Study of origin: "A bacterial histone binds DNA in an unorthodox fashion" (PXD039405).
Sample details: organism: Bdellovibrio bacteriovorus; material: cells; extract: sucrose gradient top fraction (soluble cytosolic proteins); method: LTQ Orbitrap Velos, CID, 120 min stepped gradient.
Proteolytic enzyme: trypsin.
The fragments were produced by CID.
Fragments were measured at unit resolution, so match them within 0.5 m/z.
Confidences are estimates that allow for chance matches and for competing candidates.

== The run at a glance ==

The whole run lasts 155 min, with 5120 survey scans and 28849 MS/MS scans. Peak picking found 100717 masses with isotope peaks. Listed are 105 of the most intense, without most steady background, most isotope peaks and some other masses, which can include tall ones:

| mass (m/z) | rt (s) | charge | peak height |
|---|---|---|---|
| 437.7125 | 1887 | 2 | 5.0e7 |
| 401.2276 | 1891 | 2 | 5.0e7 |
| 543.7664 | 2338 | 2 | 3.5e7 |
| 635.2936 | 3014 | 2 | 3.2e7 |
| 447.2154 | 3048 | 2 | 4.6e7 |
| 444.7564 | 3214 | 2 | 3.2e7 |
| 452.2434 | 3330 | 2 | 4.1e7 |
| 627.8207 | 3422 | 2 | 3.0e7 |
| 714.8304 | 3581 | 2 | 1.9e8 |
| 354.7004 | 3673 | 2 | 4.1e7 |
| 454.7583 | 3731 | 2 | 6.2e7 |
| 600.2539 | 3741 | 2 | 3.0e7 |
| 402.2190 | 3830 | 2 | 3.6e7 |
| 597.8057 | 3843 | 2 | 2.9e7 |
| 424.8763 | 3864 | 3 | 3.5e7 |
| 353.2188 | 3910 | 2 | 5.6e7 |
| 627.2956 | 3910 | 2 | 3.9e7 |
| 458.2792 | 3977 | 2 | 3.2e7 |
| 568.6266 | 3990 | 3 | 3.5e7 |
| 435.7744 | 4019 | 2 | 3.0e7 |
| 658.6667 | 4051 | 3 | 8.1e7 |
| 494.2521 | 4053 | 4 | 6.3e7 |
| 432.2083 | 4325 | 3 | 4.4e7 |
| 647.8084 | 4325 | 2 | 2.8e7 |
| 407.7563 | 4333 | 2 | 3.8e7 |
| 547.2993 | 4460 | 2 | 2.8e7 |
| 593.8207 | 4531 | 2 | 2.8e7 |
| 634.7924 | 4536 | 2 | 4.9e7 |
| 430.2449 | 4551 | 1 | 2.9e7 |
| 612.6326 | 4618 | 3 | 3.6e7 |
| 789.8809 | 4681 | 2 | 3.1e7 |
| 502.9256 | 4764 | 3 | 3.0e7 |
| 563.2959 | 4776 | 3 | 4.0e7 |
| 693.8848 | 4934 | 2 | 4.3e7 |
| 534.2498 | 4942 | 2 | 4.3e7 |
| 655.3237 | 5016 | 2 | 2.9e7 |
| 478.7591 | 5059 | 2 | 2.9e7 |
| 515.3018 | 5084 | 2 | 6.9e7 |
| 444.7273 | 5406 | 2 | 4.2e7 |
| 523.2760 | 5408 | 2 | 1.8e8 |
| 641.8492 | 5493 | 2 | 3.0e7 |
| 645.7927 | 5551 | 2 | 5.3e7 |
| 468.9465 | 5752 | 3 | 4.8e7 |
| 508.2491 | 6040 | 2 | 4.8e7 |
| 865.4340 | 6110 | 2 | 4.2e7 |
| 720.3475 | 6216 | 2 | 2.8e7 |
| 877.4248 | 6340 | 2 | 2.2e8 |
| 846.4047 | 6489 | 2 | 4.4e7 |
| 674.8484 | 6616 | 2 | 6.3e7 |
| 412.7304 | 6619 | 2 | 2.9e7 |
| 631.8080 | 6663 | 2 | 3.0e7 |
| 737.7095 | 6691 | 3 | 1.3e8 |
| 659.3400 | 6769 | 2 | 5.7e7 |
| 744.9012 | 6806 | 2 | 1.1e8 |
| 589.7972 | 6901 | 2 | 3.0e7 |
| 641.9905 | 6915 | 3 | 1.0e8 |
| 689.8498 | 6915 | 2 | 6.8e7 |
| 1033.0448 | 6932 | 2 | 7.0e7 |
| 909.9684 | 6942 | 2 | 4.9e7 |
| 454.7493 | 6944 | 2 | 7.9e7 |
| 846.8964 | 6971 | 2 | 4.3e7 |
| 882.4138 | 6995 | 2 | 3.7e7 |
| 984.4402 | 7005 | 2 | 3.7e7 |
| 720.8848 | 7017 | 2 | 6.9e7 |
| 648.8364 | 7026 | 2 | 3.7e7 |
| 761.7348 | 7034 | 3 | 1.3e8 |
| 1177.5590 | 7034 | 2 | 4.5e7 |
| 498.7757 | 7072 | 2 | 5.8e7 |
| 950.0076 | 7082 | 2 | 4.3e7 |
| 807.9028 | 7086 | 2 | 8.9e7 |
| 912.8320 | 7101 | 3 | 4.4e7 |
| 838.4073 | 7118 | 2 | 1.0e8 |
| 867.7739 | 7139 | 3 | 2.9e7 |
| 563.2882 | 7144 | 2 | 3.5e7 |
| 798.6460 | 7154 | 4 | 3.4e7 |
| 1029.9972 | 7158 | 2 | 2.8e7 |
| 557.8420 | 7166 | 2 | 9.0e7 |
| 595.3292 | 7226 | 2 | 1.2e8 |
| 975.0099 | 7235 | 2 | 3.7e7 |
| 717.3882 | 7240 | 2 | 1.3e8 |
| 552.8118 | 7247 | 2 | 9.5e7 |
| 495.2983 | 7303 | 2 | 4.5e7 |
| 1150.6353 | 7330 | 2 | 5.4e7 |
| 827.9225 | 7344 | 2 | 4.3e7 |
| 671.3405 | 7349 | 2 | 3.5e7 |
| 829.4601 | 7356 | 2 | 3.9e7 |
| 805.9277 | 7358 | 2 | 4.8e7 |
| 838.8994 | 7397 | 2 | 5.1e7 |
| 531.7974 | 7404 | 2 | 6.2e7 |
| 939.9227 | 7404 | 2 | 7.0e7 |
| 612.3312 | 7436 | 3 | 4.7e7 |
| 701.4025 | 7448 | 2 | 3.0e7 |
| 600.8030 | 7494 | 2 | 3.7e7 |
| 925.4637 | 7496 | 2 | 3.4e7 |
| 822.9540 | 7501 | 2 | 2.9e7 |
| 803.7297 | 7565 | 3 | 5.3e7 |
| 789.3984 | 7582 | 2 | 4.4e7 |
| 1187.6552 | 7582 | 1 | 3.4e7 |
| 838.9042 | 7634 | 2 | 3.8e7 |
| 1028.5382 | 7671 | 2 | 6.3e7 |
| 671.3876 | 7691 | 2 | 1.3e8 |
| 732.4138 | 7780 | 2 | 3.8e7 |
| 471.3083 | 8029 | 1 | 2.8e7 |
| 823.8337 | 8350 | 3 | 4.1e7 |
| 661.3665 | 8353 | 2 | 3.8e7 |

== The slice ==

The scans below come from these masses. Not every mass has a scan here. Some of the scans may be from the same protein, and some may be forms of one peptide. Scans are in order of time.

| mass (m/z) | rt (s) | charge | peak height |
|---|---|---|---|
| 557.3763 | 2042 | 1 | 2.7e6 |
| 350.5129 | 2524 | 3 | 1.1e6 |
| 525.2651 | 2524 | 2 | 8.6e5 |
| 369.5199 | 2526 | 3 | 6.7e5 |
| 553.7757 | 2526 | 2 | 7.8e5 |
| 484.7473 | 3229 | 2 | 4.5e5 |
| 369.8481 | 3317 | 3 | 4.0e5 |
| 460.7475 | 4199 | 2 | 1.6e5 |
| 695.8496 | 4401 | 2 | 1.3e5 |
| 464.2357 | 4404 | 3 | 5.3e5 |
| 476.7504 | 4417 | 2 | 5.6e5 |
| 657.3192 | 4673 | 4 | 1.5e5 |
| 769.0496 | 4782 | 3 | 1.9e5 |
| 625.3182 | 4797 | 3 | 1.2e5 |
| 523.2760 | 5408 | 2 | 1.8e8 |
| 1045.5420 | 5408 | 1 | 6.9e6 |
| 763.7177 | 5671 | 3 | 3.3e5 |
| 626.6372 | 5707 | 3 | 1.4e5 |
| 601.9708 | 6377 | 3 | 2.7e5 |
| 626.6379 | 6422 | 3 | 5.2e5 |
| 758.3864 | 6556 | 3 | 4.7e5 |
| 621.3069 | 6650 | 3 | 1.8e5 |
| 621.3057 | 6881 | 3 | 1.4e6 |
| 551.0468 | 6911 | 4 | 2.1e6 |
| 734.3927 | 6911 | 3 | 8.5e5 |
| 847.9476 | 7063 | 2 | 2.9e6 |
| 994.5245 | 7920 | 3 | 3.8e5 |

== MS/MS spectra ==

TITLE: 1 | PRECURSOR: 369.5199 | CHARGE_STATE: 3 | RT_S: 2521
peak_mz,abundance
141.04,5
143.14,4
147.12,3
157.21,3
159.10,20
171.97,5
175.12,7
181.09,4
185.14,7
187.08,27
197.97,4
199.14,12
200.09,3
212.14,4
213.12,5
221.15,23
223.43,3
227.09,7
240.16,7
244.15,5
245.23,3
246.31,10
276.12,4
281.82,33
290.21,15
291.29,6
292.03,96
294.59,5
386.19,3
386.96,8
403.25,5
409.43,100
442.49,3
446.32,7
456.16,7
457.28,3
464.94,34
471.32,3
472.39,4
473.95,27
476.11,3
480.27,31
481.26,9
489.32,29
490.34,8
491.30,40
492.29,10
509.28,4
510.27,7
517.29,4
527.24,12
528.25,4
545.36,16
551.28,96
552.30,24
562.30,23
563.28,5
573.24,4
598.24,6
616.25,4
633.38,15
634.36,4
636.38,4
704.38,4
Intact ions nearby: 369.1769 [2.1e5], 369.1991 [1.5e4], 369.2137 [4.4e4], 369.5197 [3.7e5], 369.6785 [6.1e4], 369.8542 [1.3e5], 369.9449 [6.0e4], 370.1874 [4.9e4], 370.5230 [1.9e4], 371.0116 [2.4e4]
Interpretation: C[Carbamidomethyl]ELAAAMK[Carbamidomethyl]R
How sure: 0.90
Fragment ions: 175.12 y(1) | 246.31 y(3)²⁺ | 281.82 y(4)²⁺ | 290.21 b(2) | 403.25 b(3) | 409.43 y(7)²⁺ | 464.94 y(8)-H2O²⁺ | 473.95 y(8)²⁺ | 491.30 y(3) | 492.29 y(3) 13C | 527.24 b(5)-H2O | 528.25 b(5)-H2O 13C | 545.36 b(5) | 562.30 y(4) | 563.28 y(4) 13C | 616.25 b(6) | 633.38 y(5) | 634.36 y(5) 13C | 704.38 y(6)

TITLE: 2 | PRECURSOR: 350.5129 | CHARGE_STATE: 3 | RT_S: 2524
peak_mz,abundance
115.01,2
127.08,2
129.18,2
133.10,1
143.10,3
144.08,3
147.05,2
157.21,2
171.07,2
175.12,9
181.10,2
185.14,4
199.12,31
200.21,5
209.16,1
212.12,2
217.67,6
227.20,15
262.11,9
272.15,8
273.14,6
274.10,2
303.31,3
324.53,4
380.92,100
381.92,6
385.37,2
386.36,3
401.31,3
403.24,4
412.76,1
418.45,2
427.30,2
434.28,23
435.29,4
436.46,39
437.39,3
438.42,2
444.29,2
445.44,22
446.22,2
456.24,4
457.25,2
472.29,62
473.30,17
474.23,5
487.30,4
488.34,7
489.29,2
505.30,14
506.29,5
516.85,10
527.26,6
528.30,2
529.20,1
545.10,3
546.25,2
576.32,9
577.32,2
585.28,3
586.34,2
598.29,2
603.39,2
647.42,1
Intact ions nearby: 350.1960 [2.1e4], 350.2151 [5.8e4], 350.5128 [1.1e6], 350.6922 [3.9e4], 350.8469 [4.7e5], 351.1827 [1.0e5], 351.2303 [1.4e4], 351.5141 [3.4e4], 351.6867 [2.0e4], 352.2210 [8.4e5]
Compared with scan 1, the neutral mass is about 57.02 Da lighter. Shared peaks include scan 1's b(3) and y(1). Moved by the same mass, divided by the ion's charge: that scan's y(3) to 434.28, y(4) to 505.30, y(5) to 576.32, y(6) to 647.42, y(7)²⁺ to 380.92.
Interpretation: C[Carbamidomethyl]ELAAAMKR
How sure: 0.99
Fragment ions: 175.12 y(1) | 262.11 a(2) | 272.15 b(2)-H2O | 303.31 y(2) | 380.92 y(7)²⁺ | 403.24 b(3) | 434.28 y(3) | 435.29 y(3) 13C | 436.46 y(8)-H2O²⁺ | 445.44 y(8)²⁺ | 456.24 b(4)-H2O | 505.30 y(4) | 506.29 y(4) 13C | 527.26 b(5)-H2O | 528.30 b(5)-H2O 13C | 576.32 y(5) | 577.32 y(5) 13C | 647.42 y(6)

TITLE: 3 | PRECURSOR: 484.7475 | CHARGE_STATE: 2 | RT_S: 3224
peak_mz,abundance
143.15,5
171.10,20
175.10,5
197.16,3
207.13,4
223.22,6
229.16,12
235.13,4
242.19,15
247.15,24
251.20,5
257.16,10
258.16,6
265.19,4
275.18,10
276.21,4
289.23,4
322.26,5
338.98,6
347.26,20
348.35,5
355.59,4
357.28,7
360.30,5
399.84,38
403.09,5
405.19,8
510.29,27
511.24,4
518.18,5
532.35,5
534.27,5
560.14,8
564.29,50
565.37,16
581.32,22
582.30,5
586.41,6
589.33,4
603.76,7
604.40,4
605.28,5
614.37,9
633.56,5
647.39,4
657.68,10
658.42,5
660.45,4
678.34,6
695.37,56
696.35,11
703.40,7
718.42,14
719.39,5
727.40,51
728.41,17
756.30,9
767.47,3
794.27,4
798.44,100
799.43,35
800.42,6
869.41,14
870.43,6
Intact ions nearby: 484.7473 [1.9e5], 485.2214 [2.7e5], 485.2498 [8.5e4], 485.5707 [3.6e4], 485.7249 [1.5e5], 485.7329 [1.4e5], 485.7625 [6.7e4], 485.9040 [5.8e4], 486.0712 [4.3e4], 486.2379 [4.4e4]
Interpretation: VAAYEIM[Oxidation]R
How sure: 0.99
Fragment ions: 143.15 a(2) | 171.10 b(2) | 175.10 y(1) | 242.19 b(3) | 322.26 y(2) | 399.84 y(6)²⁺ | 405.19 b(4) | 534.27 b(5) | 564.29 y(4) | 565.37 y(4) 13C | 647.39 b(6) | 727.40 y(5) | 728.41 y(5) 13C | 798.44 y(6) | 799.43 y(6) 13C | 869.41 y(7) | 870.43 y(7) 13C

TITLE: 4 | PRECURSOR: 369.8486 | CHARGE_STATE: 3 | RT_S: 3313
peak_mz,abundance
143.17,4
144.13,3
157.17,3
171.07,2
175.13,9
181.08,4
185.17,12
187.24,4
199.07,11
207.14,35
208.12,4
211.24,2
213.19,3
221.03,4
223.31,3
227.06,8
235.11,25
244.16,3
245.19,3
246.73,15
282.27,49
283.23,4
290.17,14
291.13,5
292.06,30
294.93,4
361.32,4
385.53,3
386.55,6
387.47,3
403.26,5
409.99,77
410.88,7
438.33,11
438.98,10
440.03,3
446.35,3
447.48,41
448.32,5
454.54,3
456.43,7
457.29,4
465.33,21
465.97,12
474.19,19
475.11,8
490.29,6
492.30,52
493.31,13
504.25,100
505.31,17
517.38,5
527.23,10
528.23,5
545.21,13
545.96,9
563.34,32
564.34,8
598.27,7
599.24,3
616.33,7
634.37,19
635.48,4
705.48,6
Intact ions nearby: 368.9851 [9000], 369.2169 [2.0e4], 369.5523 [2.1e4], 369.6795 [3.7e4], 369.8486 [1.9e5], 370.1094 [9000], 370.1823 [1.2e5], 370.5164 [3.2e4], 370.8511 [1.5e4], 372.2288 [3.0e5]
Relative to scan 1, the neutral mass is about 0.99 Da heavier. Recurring here: that scan's b(2), b(3), b(5), b(6), y(1), y(3)²⁺ and y(4)²⁺.
Interpretation: C[Carbamidomethyl]ELAAAMK[Carboxymethyl]R
How sure: 0.75
Fragment ions: 157.17 y(1)-H2O | 175.13 y(1) | 246.73 y(3)²⁺ | 282.27 y(4)²⁺ | 290.17 b(2) | 361.32 y(2) | 403.26 b(3) | 409.99 y(7)²⁺ | 465.33 y(8)-H2O²⁺ | 474.19 b(4) | 475.11 b(4) 13C | 492.30 y(3) | 493.31 y(3) 13C | 527.23 b(5)-H2O | 545.21 b(5) | 563.34 y(4) | 564.34 y(4) 13C | 598.27 b(6)-H2O | 599.24 b(6)-H2O 13C | 616.33 b(6) | 634.37 y(5) | 635.48 y(5) 13C | 705.48 y(6)

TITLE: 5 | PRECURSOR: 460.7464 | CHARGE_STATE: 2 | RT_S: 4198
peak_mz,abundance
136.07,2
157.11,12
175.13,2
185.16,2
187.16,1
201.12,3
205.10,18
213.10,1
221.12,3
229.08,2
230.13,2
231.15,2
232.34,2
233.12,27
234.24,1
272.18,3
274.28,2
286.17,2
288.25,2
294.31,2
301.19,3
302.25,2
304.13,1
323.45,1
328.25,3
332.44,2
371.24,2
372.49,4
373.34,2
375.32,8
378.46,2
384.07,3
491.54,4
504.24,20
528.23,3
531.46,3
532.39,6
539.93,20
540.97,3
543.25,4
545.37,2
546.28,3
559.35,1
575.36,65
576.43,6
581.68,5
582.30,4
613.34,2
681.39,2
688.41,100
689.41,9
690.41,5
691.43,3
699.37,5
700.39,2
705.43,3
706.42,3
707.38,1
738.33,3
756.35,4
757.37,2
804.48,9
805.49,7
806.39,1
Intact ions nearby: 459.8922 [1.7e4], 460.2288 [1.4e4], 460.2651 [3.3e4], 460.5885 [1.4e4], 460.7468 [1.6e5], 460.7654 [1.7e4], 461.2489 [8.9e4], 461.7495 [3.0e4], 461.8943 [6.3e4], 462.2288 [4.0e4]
Interpretation: TMLAESLR
How sure: 0.99
Fragment ions: 157.11 y(1)-H2O | 205.10 a(2) | 233.12 b(2) | 328.25 b(3)-H2O | 375.32 y(3) | 504.24 y(4) | 528.23 b(5)-H2O | 546.28 b(5) | 575.36 y(5) | 576.43 y(5) 13C | 688.41 y(6) | 689.41 y(6) 13C

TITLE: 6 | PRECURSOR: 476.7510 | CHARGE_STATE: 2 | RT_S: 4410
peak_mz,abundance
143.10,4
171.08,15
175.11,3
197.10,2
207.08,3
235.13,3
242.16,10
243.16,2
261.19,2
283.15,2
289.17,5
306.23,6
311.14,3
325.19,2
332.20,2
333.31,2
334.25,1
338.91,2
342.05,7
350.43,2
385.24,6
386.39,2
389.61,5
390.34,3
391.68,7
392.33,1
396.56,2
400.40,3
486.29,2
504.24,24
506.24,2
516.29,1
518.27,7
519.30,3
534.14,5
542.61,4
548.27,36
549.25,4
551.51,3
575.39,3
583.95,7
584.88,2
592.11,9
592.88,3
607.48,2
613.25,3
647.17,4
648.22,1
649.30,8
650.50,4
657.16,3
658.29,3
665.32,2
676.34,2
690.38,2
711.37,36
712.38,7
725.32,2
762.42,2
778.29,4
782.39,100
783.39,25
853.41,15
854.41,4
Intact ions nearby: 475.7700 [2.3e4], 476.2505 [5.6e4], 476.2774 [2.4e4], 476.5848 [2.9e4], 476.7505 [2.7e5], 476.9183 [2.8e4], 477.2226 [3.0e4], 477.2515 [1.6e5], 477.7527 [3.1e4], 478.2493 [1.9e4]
Compared with scan 3, this peptide measures about 15.99 Da lighter. The peaks in common include that scan's b(2), b(3) and y(1). Moved by the same mass, divided by the ion's charge: that scan's y(2) to 306.23, y(4) to 548.27, y(5) to 711.37, y(6) to 782.39, y(6)²⁺ to 391.68.
Interpretation: VAAYEIMR
How sure: 0.99
Fragment ions: 143.10 a(2) | 171.08 b(2) | 175.11 y(1) | 242.16 b(3) | 289.17 y(2)-NH3 | 306.23 y(2) | 391.68 y(6)²⁺ | 548.27 y(4) | 549.25 y(4) 13C | 711.37 y(5) | 712.38 y(5) 13C | 778.29 b(7) | 782.39 y(6) | 783.39 y(6) 13C | 853.41 y(7) | 854.41 y(7) 13C

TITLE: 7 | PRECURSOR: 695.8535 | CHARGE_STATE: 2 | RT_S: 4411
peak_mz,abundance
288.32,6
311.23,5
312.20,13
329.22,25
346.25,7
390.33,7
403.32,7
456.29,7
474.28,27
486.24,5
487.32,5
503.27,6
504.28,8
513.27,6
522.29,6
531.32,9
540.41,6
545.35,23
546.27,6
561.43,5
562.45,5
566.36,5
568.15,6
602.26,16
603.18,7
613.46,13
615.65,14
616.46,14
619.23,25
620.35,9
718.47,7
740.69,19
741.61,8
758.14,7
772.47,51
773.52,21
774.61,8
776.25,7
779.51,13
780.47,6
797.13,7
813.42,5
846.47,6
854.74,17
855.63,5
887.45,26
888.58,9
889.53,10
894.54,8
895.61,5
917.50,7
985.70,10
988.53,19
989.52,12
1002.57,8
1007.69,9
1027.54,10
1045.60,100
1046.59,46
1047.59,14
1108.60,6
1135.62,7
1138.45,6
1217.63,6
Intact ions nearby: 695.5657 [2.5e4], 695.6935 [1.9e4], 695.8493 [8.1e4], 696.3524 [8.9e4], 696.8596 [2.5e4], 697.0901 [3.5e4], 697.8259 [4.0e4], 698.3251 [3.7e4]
Interpretation: C[Carbamidomethyl]K[Carbamidomethyl]GTDVQAWIR
How sure: 0.90
Fragment ions: 288.32 y(2) | 329.22 b(2)-NH3 | 346.25 b(2) | 403.32 b(3) | 456.29 y(3)-H2O | 474.28 y(3) | 486.24 b(4)-H2O | 504.28 b(4) | 545.35 y(4) | 546.27 y(4) 13C | 602.26 b(5)-NH3 | 603.18 b(5)-NH3 13C | 619.23 b(5) | 620.35 b(5) 13C | 718.47 b(6) | 772.47 y(6) | 773.52 y(6) 13C | 846.47 b(7) | 887.45 y(7) | 888.58 y(7) 13C | 917.50 b(8) | 988.53 y(8) | 989.52 y(8) 13C | 1027.54 y(9)-H2O | 1045.60 y(9) | 1046.59 y(9) 13C

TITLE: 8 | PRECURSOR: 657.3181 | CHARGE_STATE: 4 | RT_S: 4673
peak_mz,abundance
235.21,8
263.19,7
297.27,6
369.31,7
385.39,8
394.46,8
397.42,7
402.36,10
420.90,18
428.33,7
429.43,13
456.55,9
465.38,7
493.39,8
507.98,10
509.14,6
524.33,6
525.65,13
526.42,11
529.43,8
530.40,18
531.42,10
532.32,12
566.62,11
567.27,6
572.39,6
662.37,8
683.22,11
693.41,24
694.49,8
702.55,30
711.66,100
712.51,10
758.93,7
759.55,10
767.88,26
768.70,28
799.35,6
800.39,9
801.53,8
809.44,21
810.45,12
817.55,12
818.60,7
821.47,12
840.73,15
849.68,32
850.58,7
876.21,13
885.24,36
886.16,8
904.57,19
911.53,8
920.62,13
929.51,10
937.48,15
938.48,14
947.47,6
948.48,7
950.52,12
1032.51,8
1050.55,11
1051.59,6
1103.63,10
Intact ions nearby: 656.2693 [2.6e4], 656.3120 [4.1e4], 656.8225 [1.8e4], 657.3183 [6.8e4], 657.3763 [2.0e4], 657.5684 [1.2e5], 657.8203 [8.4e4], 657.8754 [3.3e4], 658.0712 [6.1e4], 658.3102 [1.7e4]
Interpretation: no reliable match

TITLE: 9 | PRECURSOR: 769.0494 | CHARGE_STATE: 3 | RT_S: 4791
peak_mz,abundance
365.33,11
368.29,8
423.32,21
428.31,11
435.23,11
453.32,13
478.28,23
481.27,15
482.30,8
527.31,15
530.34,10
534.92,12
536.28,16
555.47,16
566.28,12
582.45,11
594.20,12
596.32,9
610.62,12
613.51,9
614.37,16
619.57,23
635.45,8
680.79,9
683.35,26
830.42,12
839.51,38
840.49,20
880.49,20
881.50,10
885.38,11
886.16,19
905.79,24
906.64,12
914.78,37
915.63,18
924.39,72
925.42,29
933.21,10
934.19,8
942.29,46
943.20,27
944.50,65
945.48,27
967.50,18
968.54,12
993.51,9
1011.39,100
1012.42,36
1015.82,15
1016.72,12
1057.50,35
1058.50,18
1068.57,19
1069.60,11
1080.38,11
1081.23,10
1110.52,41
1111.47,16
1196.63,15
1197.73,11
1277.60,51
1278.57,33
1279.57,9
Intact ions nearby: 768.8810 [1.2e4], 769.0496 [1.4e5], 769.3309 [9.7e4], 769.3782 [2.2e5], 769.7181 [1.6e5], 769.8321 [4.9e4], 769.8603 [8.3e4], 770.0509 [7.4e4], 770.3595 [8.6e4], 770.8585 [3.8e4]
Interpretation: VHQIPSAM[Oxidation]QTGATQGM[Oxidation]VLFEK
How sure: 0.99
Fragment ions: 365.33 b(3) | 423.32 y(3) | 478.28 b(4) | 534.92 y(9)²⁺ | 536.28 y(4) | 555.47 b(10)²⁺ | 619.57 b(12)²⁺ | 635.45 y(5) | 839.51 y(7) | 840.49 y(7) 13C | 880.49 b(8) | 881.50 b(8) 13C | 885.38 b(17)²⁺ | 914.78 y(17)²⁺ | 942.29 b(18)²⁺ | 967.50 y(8) | 968.54 y(8) 13C | 1015.82 b(19)²⁺ | 1068.57 y(9) | 1069.60 y(9) 13C | 1080.38 b(20)²⁺ | 1196.63 y(11) | 1197.73 y(11) 13C

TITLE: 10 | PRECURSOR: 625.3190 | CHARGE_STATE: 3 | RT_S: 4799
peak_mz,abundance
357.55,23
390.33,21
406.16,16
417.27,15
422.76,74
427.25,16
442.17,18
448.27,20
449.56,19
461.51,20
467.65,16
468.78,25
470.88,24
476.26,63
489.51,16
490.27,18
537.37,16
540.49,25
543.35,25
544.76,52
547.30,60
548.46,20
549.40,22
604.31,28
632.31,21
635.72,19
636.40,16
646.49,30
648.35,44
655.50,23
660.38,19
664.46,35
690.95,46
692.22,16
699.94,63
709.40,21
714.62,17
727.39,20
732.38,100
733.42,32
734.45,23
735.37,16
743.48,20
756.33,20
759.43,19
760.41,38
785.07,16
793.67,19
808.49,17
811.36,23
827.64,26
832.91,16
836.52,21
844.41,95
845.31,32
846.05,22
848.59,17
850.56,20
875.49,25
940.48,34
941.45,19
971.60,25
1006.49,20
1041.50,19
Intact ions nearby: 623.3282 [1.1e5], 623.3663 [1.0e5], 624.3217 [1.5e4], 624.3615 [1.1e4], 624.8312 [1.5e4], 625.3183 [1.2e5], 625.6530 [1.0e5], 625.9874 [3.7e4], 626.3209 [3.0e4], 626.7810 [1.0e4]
Interpretation: SPSIAHFAETTQGASTIR
How sure: 0.99
Fragment ions: 406.16 b(8)²⁺ | 470.88 b(9)²⁺ | 476.26 y(4) | 547.30 y(5) | 548.46 y(5) 13C | 604.31 y(6) | 635.72 b(12)²⁺ | 664.46 b(13)²⁺ | 690.95 b(14)-H2O²⁺ | 699.94 b(14)²⁺ | 732.38 y(7) | 733.42 y(7) 13C | 743.48 b(15)²⁺ | 811.36 b(8) | 850.56 b(17)²⁺ | 940.48 b(9) | 941.45 b(9) 13C | 1041.50 b(10)

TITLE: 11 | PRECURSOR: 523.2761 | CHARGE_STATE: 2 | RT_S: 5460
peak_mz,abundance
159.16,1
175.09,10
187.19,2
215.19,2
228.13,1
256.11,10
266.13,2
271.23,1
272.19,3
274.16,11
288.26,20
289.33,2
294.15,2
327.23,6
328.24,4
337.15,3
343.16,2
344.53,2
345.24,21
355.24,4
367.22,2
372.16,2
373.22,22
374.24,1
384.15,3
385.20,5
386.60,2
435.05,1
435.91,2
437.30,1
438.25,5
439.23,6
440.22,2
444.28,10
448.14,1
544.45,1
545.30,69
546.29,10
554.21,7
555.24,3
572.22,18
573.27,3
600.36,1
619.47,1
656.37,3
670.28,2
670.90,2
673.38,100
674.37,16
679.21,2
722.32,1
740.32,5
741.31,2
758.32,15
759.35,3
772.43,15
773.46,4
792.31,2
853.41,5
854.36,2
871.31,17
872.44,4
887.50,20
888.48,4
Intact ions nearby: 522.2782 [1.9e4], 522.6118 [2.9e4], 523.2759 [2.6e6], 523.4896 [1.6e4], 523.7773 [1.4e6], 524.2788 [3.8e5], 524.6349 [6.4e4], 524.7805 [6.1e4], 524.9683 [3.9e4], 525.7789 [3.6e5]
Relative to scan 7, the neutral mass is about 345.15 Da lighter. The peaks in common include scan 7's y(2), y(4), y(6) and y(7). Moved by the same mass: that scan's b(5) to 274.16 (b(3) here), b(6) to 373.22 (b(4) here), b(8) to 572.22 (b(6) here).
Interpretation: GTDVQAWIR
How sure: 0.99
Fragment ions: 175.09 y(1) | 256.11 b(3)-H2O | 274.16 b(3) | 288.26 y(2) | 337.15 y(5)²⁺ | 355.24 b(4)-H2O | 373.22 b(4) | 374.24 b(4) 13C | 444.28 y(7)²⁺ | 545.30 y(4) | 546.29 y(4) 13C | 554.21 b(6)-H2O | 572.22 b(6) | 573.27 b(6) 13C | 656.37 y(5)-NH3 | 673.38 y(5) | 674.37 y(5) 13C | 740.32 b(7)-H2O | 758.32 b(7) | 759.35 b(7) 13C | 772.43 y(6) | 773.46 y(6) 13C | 853.41 b(8)-H2O | 871.31 b(8) | 872.44 b(8) 13C | 887.50 y(7) | 888.48 y(7) 13C

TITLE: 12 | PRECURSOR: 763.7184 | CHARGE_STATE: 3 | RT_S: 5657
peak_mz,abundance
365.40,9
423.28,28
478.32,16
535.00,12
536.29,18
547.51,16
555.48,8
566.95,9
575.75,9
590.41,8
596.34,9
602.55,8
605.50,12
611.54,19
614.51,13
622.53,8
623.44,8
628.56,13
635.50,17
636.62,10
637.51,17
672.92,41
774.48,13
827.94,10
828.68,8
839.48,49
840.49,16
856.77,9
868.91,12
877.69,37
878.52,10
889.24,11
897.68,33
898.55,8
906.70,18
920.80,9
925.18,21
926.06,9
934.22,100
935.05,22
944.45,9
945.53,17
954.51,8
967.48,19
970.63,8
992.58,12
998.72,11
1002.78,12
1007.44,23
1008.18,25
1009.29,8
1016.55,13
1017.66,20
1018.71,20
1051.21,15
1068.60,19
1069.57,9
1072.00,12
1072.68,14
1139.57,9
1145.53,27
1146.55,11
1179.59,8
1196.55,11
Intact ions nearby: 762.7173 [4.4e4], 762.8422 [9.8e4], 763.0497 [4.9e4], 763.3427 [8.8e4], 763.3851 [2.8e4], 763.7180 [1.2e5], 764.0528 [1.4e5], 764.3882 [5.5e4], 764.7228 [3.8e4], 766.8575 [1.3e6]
Compared with scan 9, the neutral mass is about 15.99 Da lighter. Shared peaks include that scan's y(3), y(4), y(5), y(7), y(8), y(9), y(9)²⁺ and y(11). Moved by the same mass, divided by the ion's charge: scan 9's b(10)²⁺ to 547.51, b(12)²⁺ to 611.54, b(17)²⁺ to 877.69, b(18)²⁺ to 934.22, b(20)²⁺ to 1072.00.
Interpretation: VHQIPSAMQTGATQGM[Oxidation]VLFEK
How sure: 0.99
Fragment ions: 423.28 y(3) | 478.32 b(4) | 535.00 y(9)²⁺ | 536.29 y(4) | 547.51 b(10)²⁺ | 566.95 b(11)-H2O²⁺ | 575.75 b(11)²⁺ | 611.54 b(12)²⁺ | 635.50 y(5) | 827.94 b(16)²⁺ | 839.48 y(7) | 840.49 y(7) 13C | 877.69 b(17)²⁺ | 897.68 y(17)-H2O²⁺ | 906.70 y(17)²⁺ | 925.18 b(18)-H2O²⁺ | 934.22 b(18)²⁺ | 967.48 y(8) | 992.58 b(9) | 998.72 b(19)-H2O²⁺ | 1068.60 y(9) | 1069.57 y(9) 13C | 1072.00 b(20)²⁺ | 1139.57 y(10) | 1196.55 y(11)

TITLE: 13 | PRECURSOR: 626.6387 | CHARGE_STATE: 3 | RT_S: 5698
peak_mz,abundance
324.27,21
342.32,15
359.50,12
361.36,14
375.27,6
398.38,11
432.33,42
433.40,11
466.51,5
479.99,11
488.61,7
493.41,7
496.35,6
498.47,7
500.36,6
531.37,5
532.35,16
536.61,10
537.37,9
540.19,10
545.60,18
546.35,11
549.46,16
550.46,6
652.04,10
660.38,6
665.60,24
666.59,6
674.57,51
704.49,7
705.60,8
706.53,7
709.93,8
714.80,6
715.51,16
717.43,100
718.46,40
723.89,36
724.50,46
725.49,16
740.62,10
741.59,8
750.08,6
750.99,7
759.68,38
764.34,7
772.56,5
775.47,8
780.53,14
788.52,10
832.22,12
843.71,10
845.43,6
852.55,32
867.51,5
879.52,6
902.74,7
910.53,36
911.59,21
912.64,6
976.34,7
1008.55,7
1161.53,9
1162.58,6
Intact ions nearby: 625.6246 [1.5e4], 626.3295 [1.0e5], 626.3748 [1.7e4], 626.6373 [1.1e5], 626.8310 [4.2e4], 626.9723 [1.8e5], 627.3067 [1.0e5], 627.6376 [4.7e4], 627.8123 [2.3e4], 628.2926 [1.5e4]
Interpretation: K[Carboxymethyl]IVSDGNGM[Oxidation]NAWVAWR
How sure: 0.55
Fragment ions: 359.50 y(5)²⁺ | 361.36 y(2) | 432.33 y(3) | 433.40 y(3) 13C | 479.99 b(9)-H2O²⁺ | 531.37 y(4) | 665.60 b(12)-H2O²⁺ | 674.57 b(12)²⁺ | 717.43 y(5) | 718.46 y(5) 13C | 723.89 b(13)²⁺ | 740.62 y(13)²⁺ | 759.68 b(14)²⁺ | 772.56 b(7) | 788.52 y(6) | 843.71 b(15)-H2O²⁺ | 852.55 b(15)²⁺ | 976.34 b(9) | 1161.53 b(11) | 1162.58 b(11) 13C

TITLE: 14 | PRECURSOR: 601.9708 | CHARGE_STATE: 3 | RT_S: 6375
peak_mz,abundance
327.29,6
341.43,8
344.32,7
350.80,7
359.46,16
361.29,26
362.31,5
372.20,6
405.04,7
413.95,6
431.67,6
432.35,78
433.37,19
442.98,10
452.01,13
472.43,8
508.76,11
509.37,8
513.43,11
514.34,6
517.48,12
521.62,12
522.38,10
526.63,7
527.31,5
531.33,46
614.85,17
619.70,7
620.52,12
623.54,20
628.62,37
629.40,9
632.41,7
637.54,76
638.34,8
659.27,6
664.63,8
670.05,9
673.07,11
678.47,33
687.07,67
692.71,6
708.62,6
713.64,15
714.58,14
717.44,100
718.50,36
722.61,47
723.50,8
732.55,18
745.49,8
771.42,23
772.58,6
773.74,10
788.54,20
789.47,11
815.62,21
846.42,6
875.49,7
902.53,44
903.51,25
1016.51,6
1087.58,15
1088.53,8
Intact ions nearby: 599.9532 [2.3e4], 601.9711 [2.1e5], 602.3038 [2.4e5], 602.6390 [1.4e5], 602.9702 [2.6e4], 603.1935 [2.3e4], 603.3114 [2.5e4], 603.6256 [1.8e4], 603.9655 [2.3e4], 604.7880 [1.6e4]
Interpretation: KIVSDGNGMNAWVAWR
How sure: 0.99
Fragment ions: 341.43 b(3) | 344.32 y(2)-NH3 | 359.46 y(5)²⁺ | 361.29 y(2) | 362.31 y(2) 13C | 432.35 y(3) | 433.37 y(3) 13C | 452.01 b(9)²⁺ or y(7)²⁺ | 513.43 y(4)-H2O | 517.48 y(8)²⁺ | 531.33 y(4) | 637.54 b(12)²⁺ | 687.07 b(13)²⁺ | 713.64 b(14)-H2O²⁺ | 717.44 y(5) | 718.50 y(5) 13C | 722.61 b(14)²⁺ | 732.55 y(13)²⁺ | 771.42 b(8) | 772.58 b(8) 13C | 788.54 y(6) | 789.47 y(6) 13C | 815.62 b(15)²⁺ | 902.53 y(7) or b(9) | 1016.51 b(10) | 1087.58 b(11) | 1088.53 b(11) 13C

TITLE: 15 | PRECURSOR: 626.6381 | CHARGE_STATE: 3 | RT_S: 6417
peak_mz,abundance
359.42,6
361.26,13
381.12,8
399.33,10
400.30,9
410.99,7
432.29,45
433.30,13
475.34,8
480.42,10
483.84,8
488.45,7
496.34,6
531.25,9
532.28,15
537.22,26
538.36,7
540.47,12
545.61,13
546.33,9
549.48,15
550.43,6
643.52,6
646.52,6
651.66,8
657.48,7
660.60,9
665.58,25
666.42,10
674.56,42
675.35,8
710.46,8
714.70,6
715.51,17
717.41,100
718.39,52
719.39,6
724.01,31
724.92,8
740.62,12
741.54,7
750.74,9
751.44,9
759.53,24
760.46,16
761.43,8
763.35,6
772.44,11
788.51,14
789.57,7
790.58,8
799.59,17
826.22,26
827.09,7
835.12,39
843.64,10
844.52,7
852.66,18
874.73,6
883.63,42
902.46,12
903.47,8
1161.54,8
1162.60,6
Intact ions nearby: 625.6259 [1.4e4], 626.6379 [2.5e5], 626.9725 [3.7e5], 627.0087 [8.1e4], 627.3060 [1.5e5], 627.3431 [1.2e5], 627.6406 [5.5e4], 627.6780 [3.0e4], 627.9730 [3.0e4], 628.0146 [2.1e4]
Against scan 14, the neutral mass is about 74.00 Da heavier. The peaks in common include scan 14's y(2), y(3), y(4), y(5), y(5)²⁺ and y(6). Moved by the same mass, divided by the ion's charge: scan 14's b(11) to 1161.54, b(12)²⁺ to 674.56, b(13)²⁺ to 724.01, b(14)²⁺ to 759.53, b(15)²⁺ to 852.66.
Interpretation: K[Carboxymethyl]IVSDGNGM[Oxidation]NAWVAWR
How sure: 0.70
Fragment ions: 359.42 y(5)²⁺ | 361.26 y(2) | 399.33 b(3) | 432.29 y(3) | 433.30 y(3) 13C | 531.25 y(4) | 665.58 b(12)-H2O²⁺ | 674.56 b(12)²⁺ | 717.41 y(5) | 718.39 y(5) 13C | 724.01 b(13)²⁺ | 740.62 y(13)²⁺ | 759.53 b(14)²⁺ | 772.44 b(7) | 788.51 y(6) | 789.57 y(6) 13C | 843.64 b(15)-H2O²⁺ | 852.66 b(15)²⁺ | 902.46 y(7) | 903.47 y(7) 13C | 1161.54 b(11) | 1162.60 b(11) 13C

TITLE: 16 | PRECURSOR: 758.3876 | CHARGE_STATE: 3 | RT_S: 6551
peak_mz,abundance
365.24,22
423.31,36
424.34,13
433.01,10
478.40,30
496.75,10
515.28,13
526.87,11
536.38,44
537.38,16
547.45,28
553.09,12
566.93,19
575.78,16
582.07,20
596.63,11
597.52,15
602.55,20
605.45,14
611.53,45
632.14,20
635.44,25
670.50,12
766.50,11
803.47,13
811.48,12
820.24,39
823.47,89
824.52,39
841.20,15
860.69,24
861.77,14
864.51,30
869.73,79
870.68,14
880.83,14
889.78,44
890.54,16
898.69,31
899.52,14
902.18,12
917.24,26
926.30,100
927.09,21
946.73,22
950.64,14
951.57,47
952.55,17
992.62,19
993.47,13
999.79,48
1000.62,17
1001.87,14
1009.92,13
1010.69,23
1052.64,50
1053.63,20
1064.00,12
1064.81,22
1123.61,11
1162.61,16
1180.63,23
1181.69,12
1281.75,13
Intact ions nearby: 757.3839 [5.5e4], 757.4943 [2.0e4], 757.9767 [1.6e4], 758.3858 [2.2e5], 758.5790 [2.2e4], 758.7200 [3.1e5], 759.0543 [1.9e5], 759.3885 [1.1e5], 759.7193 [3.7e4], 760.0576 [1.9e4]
Compared with scan 12, this peptide measures about 15.99 Da lighter. The peaks in common include that scan's b(4), b(9), b(10)²⁺, b(11)²⁺, b(12)²⁺, y(3), y(4) and y(5). Shifted by that mass, divided by the ion's charge: that scan's b(16)²⁺ to 820.24, b(17)²⁺ to 869.73, b(18)²⁺ to 926.30, b(20)²⁺ to 1064.00, y(7) to 823.47.
Interpretation: VHQIPSAMQTGATQGMVLFEK
How sure: 0.99
Fragment ions: 365.24 b(3) | 423.31 y(3) | 424.34 y(3) 13C | 433.01 b(8)²⁺ | 478.40 b(4) | 526.87 y(9)²⁺ | 536.38 y(4) | 537.38 y(4) 13C | 547.45 b(10)²⁺ | 566.93 b(11)-H2O²⁺ | 575.78 b(11)²⁺ | 602.55 b(12)-H2O²⁺ | 611.53 b(12)²⁺ | 635.44 y(5) | 766.50 y(6) | 820.24 b(16)²⁺ | 823.47 y(7) | 824.52 y(7) 13C | 864.51 b(8) | 869.73 b(17)²⁺ | 898.69 y(17)²⁺ | 926.30 b(18)²⁺ | 951.57 y(8) | 952.55 y(8) 13C | 992.62 b(9) | 993.47 b(9) 13C | 999.79 b(19)²⁺ | 1052.64 y(9) | 1053.63 y(9) 13C | 1064.00 b(20)²⁺ | 1123.61 y(10) | 1180.63 y(11) | 1181.69 y(11) 13C | 1281.75 y(12)

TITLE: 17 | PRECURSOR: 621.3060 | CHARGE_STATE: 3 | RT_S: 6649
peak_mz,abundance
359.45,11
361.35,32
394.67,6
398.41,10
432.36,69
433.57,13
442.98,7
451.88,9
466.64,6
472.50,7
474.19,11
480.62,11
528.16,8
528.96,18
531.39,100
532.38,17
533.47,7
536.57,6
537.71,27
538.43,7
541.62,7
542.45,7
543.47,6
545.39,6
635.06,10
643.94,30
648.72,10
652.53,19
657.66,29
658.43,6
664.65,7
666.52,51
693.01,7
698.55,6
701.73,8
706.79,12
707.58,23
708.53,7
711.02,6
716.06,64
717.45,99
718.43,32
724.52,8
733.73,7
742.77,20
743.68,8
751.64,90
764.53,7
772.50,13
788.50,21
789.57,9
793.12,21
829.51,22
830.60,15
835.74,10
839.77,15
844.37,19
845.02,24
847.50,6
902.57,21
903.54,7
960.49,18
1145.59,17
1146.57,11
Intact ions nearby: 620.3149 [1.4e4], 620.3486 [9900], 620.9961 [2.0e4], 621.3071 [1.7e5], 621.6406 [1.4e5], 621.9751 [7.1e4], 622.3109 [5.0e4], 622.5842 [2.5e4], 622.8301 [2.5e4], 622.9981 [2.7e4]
Compared with scan 14, the neutral mass is about 58.01 Da heavier. Shared peaks include that scan's y(2), y(3), y(4), y(5), y(5)²⁺ and y(6). Shifted by that mass, divided by the ion's charge: scan 14's b(8) to 829.51, b(11) to 1145.59, b(12)²⁺ to 666.52, b(13)²⁺ to 716.06, b(14)²⁺ to 751.64.
Interpretation: K[Carboxymethyl]IVSDGNGMNAWVAWR
How sure: 0.65
Fragment ions: 359.45 y(5)²⁺ | 361.35 y(2) | 432.36 y(3) | 451.88 y(7)²⁺ | 528.96 b(10)-H2O²⁺ | 531.39 y(4) | 532.38 y(4) 13C | 666.52 b(12)²⁺ | 716.06 b(13)²⁺ | 717.45 y(5) | 718.43 y(5) 13C | 751.64 b(14)²⁺ | 772.50 b(7) | 788.50 y(6) | 789.57 y(6) 13C | 829.51 b(8) | 830.60 b(8) 13C | 844.37 b(15)²⁺ | 902.57 y(7) | 903.54 y(7) 13C | 960.49 b(9) | 1145.59 b(11) | 1146.57 b(11) 13C

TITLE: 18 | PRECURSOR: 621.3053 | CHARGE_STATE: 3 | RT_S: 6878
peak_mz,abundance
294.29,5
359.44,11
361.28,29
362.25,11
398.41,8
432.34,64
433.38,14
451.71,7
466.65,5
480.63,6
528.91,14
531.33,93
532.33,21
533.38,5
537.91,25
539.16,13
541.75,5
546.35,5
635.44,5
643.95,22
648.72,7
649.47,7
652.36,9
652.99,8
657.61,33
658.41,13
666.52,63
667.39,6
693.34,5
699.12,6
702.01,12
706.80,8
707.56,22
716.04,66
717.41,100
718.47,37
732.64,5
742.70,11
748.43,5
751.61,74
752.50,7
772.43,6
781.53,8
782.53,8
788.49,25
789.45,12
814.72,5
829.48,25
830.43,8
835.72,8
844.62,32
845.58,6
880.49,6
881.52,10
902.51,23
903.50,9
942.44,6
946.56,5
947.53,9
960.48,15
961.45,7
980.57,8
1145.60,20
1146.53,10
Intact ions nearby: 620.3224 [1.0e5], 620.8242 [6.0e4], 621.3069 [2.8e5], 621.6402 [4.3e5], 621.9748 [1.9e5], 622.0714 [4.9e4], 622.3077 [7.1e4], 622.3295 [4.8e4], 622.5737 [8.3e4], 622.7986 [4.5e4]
Compared with scan 14, this peptide measures about 58.00 Da heavier. The peaks in common include that scan's y(2), y(3), y(4), y(5), y(5)²⁺, y(6) and y(13)²⁺. Moved by the same mass, divided by the ion's charge: that scan's b(8) to 829.48, b(11) to 1145.60, b(12)²⁺ to 666.52, b(13)²⁺ to 716.04, b(14)²⁺ to 751.61.
Interpretation: K[Carboxymethyl]IVSDGNGMNAWVAWR
How sure: 0.70
Fragment ions: 359.44 y(5)²⁺ | 361.28 y(2) | 432.34 y(3) | 433.38 y(3) 13C | 528.91 b(10)-H2O²⁺ | 531.33 y(4) | 532.33 y(4) 13C | 537.91 b(10)²⁺ | 657.61 b(12)-H2O²⁺ | 666.52 b(12)²⁺ | 716.04 b(13)²⁺ | 717.41 y(5) | 718.47 y(5) 13C | 732.64 y(13)²⁺ | 751.61 b(14)²⁺ | 772.43 b(7) | 788.49 y(6) | 789.45 y(6) 13C | 829.48 b(8) | 830.43 b(8) 13C | 844.62 b(15)²⁺ | 902.51 y(7) | 903.50 y(7) 13C | 960.48 b(9) | 961.45 b(9) 13C | 1145.60 b(11) | 1146.53 b(11) 13C

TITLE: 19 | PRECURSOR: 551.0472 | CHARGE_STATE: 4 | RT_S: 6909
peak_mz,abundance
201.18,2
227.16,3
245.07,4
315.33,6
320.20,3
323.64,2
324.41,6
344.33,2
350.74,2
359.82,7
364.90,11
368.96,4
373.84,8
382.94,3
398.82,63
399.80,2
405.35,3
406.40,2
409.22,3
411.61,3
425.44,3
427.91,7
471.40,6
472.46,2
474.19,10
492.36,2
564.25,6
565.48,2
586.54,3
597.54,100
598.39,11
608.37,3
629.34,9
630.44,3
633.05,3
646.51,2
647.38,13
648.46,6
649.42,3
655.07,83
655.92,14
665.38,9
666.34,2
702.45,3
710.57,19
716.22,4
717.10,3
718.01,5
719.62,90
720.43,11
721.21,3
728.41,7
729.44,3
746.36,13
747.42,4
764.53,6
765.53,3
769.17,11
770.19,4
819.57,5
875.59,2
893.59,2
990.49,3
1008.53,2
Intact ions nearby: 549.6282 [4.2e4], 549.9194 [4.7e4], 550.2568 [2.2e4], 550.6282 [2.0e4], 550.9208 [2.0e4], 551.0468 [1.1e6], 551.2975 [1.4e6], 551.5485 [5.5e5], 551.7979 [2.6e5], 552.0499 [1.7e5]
Interpretation: EAHIITVEDPIEFVHPNLK
How sure: 0.99
Fragment ions: 201.18 b(2) | 320.20 b(3)-H2O | 398.82 y(10)³⁺ | 471.40 y(4) | 472.46 y(4) 13C | 474.19 y(12)-H2O³⁺ | 564.25 b(5) | 597.54 y(10)²⁺ | 608.37 y(5) | 647.38 b(6)-H2O | 648.46 b(6)-H2O 13C | 655.07 y(11)²⁺ | 665.38 b(6) | 666.34 b(6) 13C | 710.57 y(12)-H2O²⁺ | 719.62 y(12)²⁺ | 746.36 b(7)-H2O | 747.42 b(7)-H2O 13C | 764.53 b(7) | 765.53 b(7) 13C | 769.17 y(13)²⁺ | 819.57 y(14)²⁺ | 893.59 b(8) | 1008.53 b(9)

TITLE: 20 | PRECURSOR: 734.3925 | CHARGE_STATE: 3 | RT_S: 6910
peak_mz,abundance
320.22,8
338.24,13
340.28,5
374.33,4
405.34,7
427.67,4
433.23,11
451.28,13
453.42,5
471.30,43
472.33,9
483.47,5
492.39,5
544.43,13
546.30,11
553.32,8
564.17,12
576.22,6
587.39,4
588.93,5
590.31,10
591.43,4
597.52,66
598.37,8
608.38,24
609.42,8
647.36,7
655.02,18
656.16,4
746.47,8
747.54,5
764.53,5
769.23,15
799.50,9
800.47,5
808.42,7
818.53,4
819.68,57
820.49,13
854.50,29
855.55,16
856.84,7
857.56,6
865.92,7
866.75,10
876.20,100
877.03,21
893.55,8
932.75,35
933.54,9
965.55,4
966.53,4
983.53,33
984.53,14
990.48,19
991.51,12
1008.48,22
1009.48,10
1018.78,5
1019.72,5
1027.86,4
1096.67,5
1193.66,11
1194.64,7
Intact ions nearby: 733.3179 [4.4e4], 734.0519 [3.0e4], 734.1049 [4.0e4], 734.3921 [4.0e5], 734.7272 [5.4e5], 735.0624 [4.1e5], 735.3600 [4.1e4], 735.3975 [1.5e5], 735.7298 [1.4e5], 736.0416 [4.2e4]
The same neutral mass as scan 19, at another charge and at about the same time. Shared peaks include scan 19's b(8), b(9), y(4), y(5), y(10)²⁺, y(11)²⁺, y(13)²⁺ and y(14)²⁺.
Interpretation: EAHIITVEDPIEFVHPNLK
How sure: 0.99
Fragment ions: 320.22 b(3)-H2O | 338.24 b(3) | 374.33 y(3) | 433.23 b(4)-H2O | 451.28 b(4) | 471.30 y(4) | 472.33 y(4) 13C | 492.39 y(8)²⁺ | 544.43 b(10)-H2O²⁺ | 546.30 b(5)-H2O | 553.32 b(10)²⁺ | 590.31 y(5)-H2O | 591.43 y(5)-H2O 13C | 597.52 y(10)²⁺ | 608.38 y(5) | 609.42 y(5) 13C | 647.36 b(6)-H2O | 655.02 y(11)²⁺ | 746.47 b(7)-H2O | 764.53 b(7) | 769.23 y(13)²⁺ | 819.68 y(14)²⁺ | 854.50 y(7) | 855.55 y(7) 13C | 865.92 b(15)²⁺ | 876.20 y(15)²⁺ | 893.55 b(8) | 932.75 y(16)²⁺ | 965.55 y(8)-H2O | 983.53 y(8) | 984.53 y(8) 13C | 990.48 b(9)-H2O | 991.51 b(9)-H2O 13C | 1008.48 b(9) | 1009.48 b(9) 13C | 1096.67 y(9) | 1193.66 y(10) | 1194.64 y(10) 13C

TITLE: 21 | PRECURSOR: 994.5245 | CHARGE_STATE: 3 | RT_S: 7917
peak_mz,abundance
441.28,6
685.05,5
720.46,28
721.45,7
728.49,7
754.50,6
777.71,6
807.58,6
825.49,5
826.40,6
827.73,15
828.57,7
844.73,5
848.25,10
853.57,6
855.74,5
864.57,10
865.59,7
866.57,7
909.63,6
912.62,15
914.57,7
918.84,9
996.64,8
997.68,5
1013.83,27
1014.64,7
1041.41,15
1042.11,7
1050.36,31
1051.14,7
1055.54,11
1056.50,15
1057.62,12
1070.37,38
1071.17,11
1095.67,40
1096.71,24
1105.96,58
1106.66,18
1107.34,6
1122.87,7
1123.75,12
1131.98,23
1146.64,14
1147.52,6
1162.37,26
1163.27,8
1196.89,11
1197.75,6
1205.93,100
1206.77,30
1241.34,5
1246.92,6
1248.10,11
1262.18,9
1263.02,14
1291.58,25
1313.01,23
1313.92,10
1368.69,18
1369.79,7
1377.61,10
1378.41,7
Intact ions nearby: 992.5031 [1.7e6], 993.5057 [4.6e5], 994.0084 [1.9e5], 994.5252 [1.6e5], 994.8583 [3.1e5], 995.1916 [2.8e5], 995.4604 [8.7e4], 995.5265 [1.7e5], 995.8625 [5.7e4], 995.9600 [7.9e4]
Interpretation: DLETISLALTAAETGHIVFGTLHTNSAAK
How sure: 0.99
Fragment ions: 441.28 b(4)-H2O | 728.49 y(7) | 754.50 b(7)-H2O | 827.73 y(16)²⁺ | 909.63 b(18)-H2O²⁺ | 1013.83 y(20)²⁺ | 1070.37 y(21)²⁺ | 1105.96 y(22)²⁺ | 1146.64 y(11) | 1147.52 y(11) 13C | 1162.37 y(23)²⁺ | 1205.93 y(24)²⁺ | 1246.92 b(24)²⁺ | 1262.18 y(25)²⁺ | 1313.01 y(26)²⁺ | 1377.61 y(27)²⁺

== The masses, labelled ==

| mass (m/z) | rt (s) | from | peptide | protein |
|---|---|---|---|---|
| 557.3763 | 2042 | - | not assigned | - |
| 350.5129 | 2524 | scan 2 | C[Carbamidomethyl]ELAAAMKR | LYZ of Gallus gallus, a contaminant |
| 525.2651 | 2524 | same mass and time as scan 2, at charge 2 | C[Carbamidomethyl]ELAAAMKR | LYZ of Gallus gallus, a contaminant |
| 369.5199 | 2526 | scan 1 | C[Carbamidomethyl]ELAAAMK[Carbamidomethyl]R | LYZ of Gallus gallus, a contaminant |
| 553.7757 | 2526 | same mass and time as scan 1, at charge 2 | C[Carbamidomethyl]ELAAAMK[Carbamidomethyl]R | LYZ of Gallus gallus, a contaminant |
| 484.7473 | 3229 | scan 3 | VAAYEIM[Oxidation]R | pilT |
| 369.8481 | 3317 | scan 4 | C[Carbamidomethyl]ELAAAMK[Carboxymethyl]R (uncertain) | LYZ of Gallus gallus, a contaminant, if the peptide is right |
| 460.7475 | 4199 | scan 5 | TMLAESLR | pilT |
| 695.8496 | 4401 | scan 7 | C[Carbamidomethyl]K[Carbamidomethyl]GTDVQAWIR | LYZ of Gallus gallus, a contaminant |
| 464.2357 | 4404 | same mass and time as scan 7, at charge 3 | C[Carbamidomethyl]K[Carbamidomethyl]GTDVQAWIR | LYZ of Gallus gallus, a contaminant |
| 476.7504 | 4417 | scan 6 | VAAYEIMR | pilT |
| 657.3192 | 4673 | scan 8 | not assigned | - |
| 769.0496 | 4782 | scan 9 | VHQIPSAM[Oxidation]QTGATQGM[Oxidation]VLFEK | pilT |
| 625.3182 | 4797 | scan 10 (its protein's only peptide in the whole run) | SPSIAHFAETTQGASTIR | ABC-type multidrug transporter with fused ATPase and permease domains (Q6MK68) (rests on one peptide) |
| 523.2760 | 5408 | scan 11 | GTDVQAWIR | LYZ of Gallus gallus, a contaminant |
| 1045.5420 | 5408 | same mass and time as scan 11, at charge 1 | GTDVQAWIR | LYZ of Gallus gallus, a contaminant |
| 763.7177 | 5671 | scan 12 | VHQIPSAMQTGATQGM[Oxidation]VLFEK | pilT |
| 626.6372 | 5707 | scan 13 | K[Carboxymethyl]IVSDGNGM[Oxidation]NAWVAWR (uncertain) | LYZ of Gallus gallus, a contaminant, if the peptide is right |
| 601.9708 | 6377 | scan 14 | KIVSDGNGMNAWVAWR | LYZ of Gallus gallus, a contaminant |
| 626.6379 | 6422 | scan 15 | K[Carboxymethyl]IVSDGNGM[Oxidation]NAWVAWR (uncertain) | LYZ of Gallus gallus, a contaminant, if the peptide is right |
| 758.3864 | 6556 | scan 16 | VHQIPSAMQTGATQGMVLFEK | pilT |
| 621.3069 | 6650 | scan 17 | K[Carboxymethyl]IVSDGNGMNAWVAWR (uncertain) | LYZ of Gallus gallus, a contaminant, if the peptide is right |
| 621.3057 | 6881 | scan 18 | K[Carboxymethyl]IVSDGNGMNAWVAWR (uncertain) | LYZ of Gallus gallus, a contaminant, if the peptide is right |
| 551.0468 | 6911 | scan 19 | EAHIITVEDPIEFVHPNLK | pilT |
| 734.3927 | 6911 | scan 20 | EAHIITVEDPIEFVHPNLK | pilT |
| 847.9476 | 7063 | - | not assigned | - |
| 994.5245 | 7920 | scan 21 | DLETISLALTAAETGHIVFGTLHTNSAAK | pilT |

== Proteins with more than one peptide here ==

- Scans 1, 2, 7, 11 and 14: 4 peptides of Lysozyme C (LYZ, P00698, Gallus gallus), a common contaminant. These scans cover residues 24-32, 115-130 and 133-143 of its 147 residues. Scans 4, 13, 15, 17 and 18 may belong here too.
- Scans 3, 5, 6, 9, 12, 16, 19, 20 and 21: 5 peptides of Twitching motility protein (pilT, Q6MGS0). These scans cover residues 153-171, 208-236, 255-262, 279-286 and 300-320 of its 367 residues.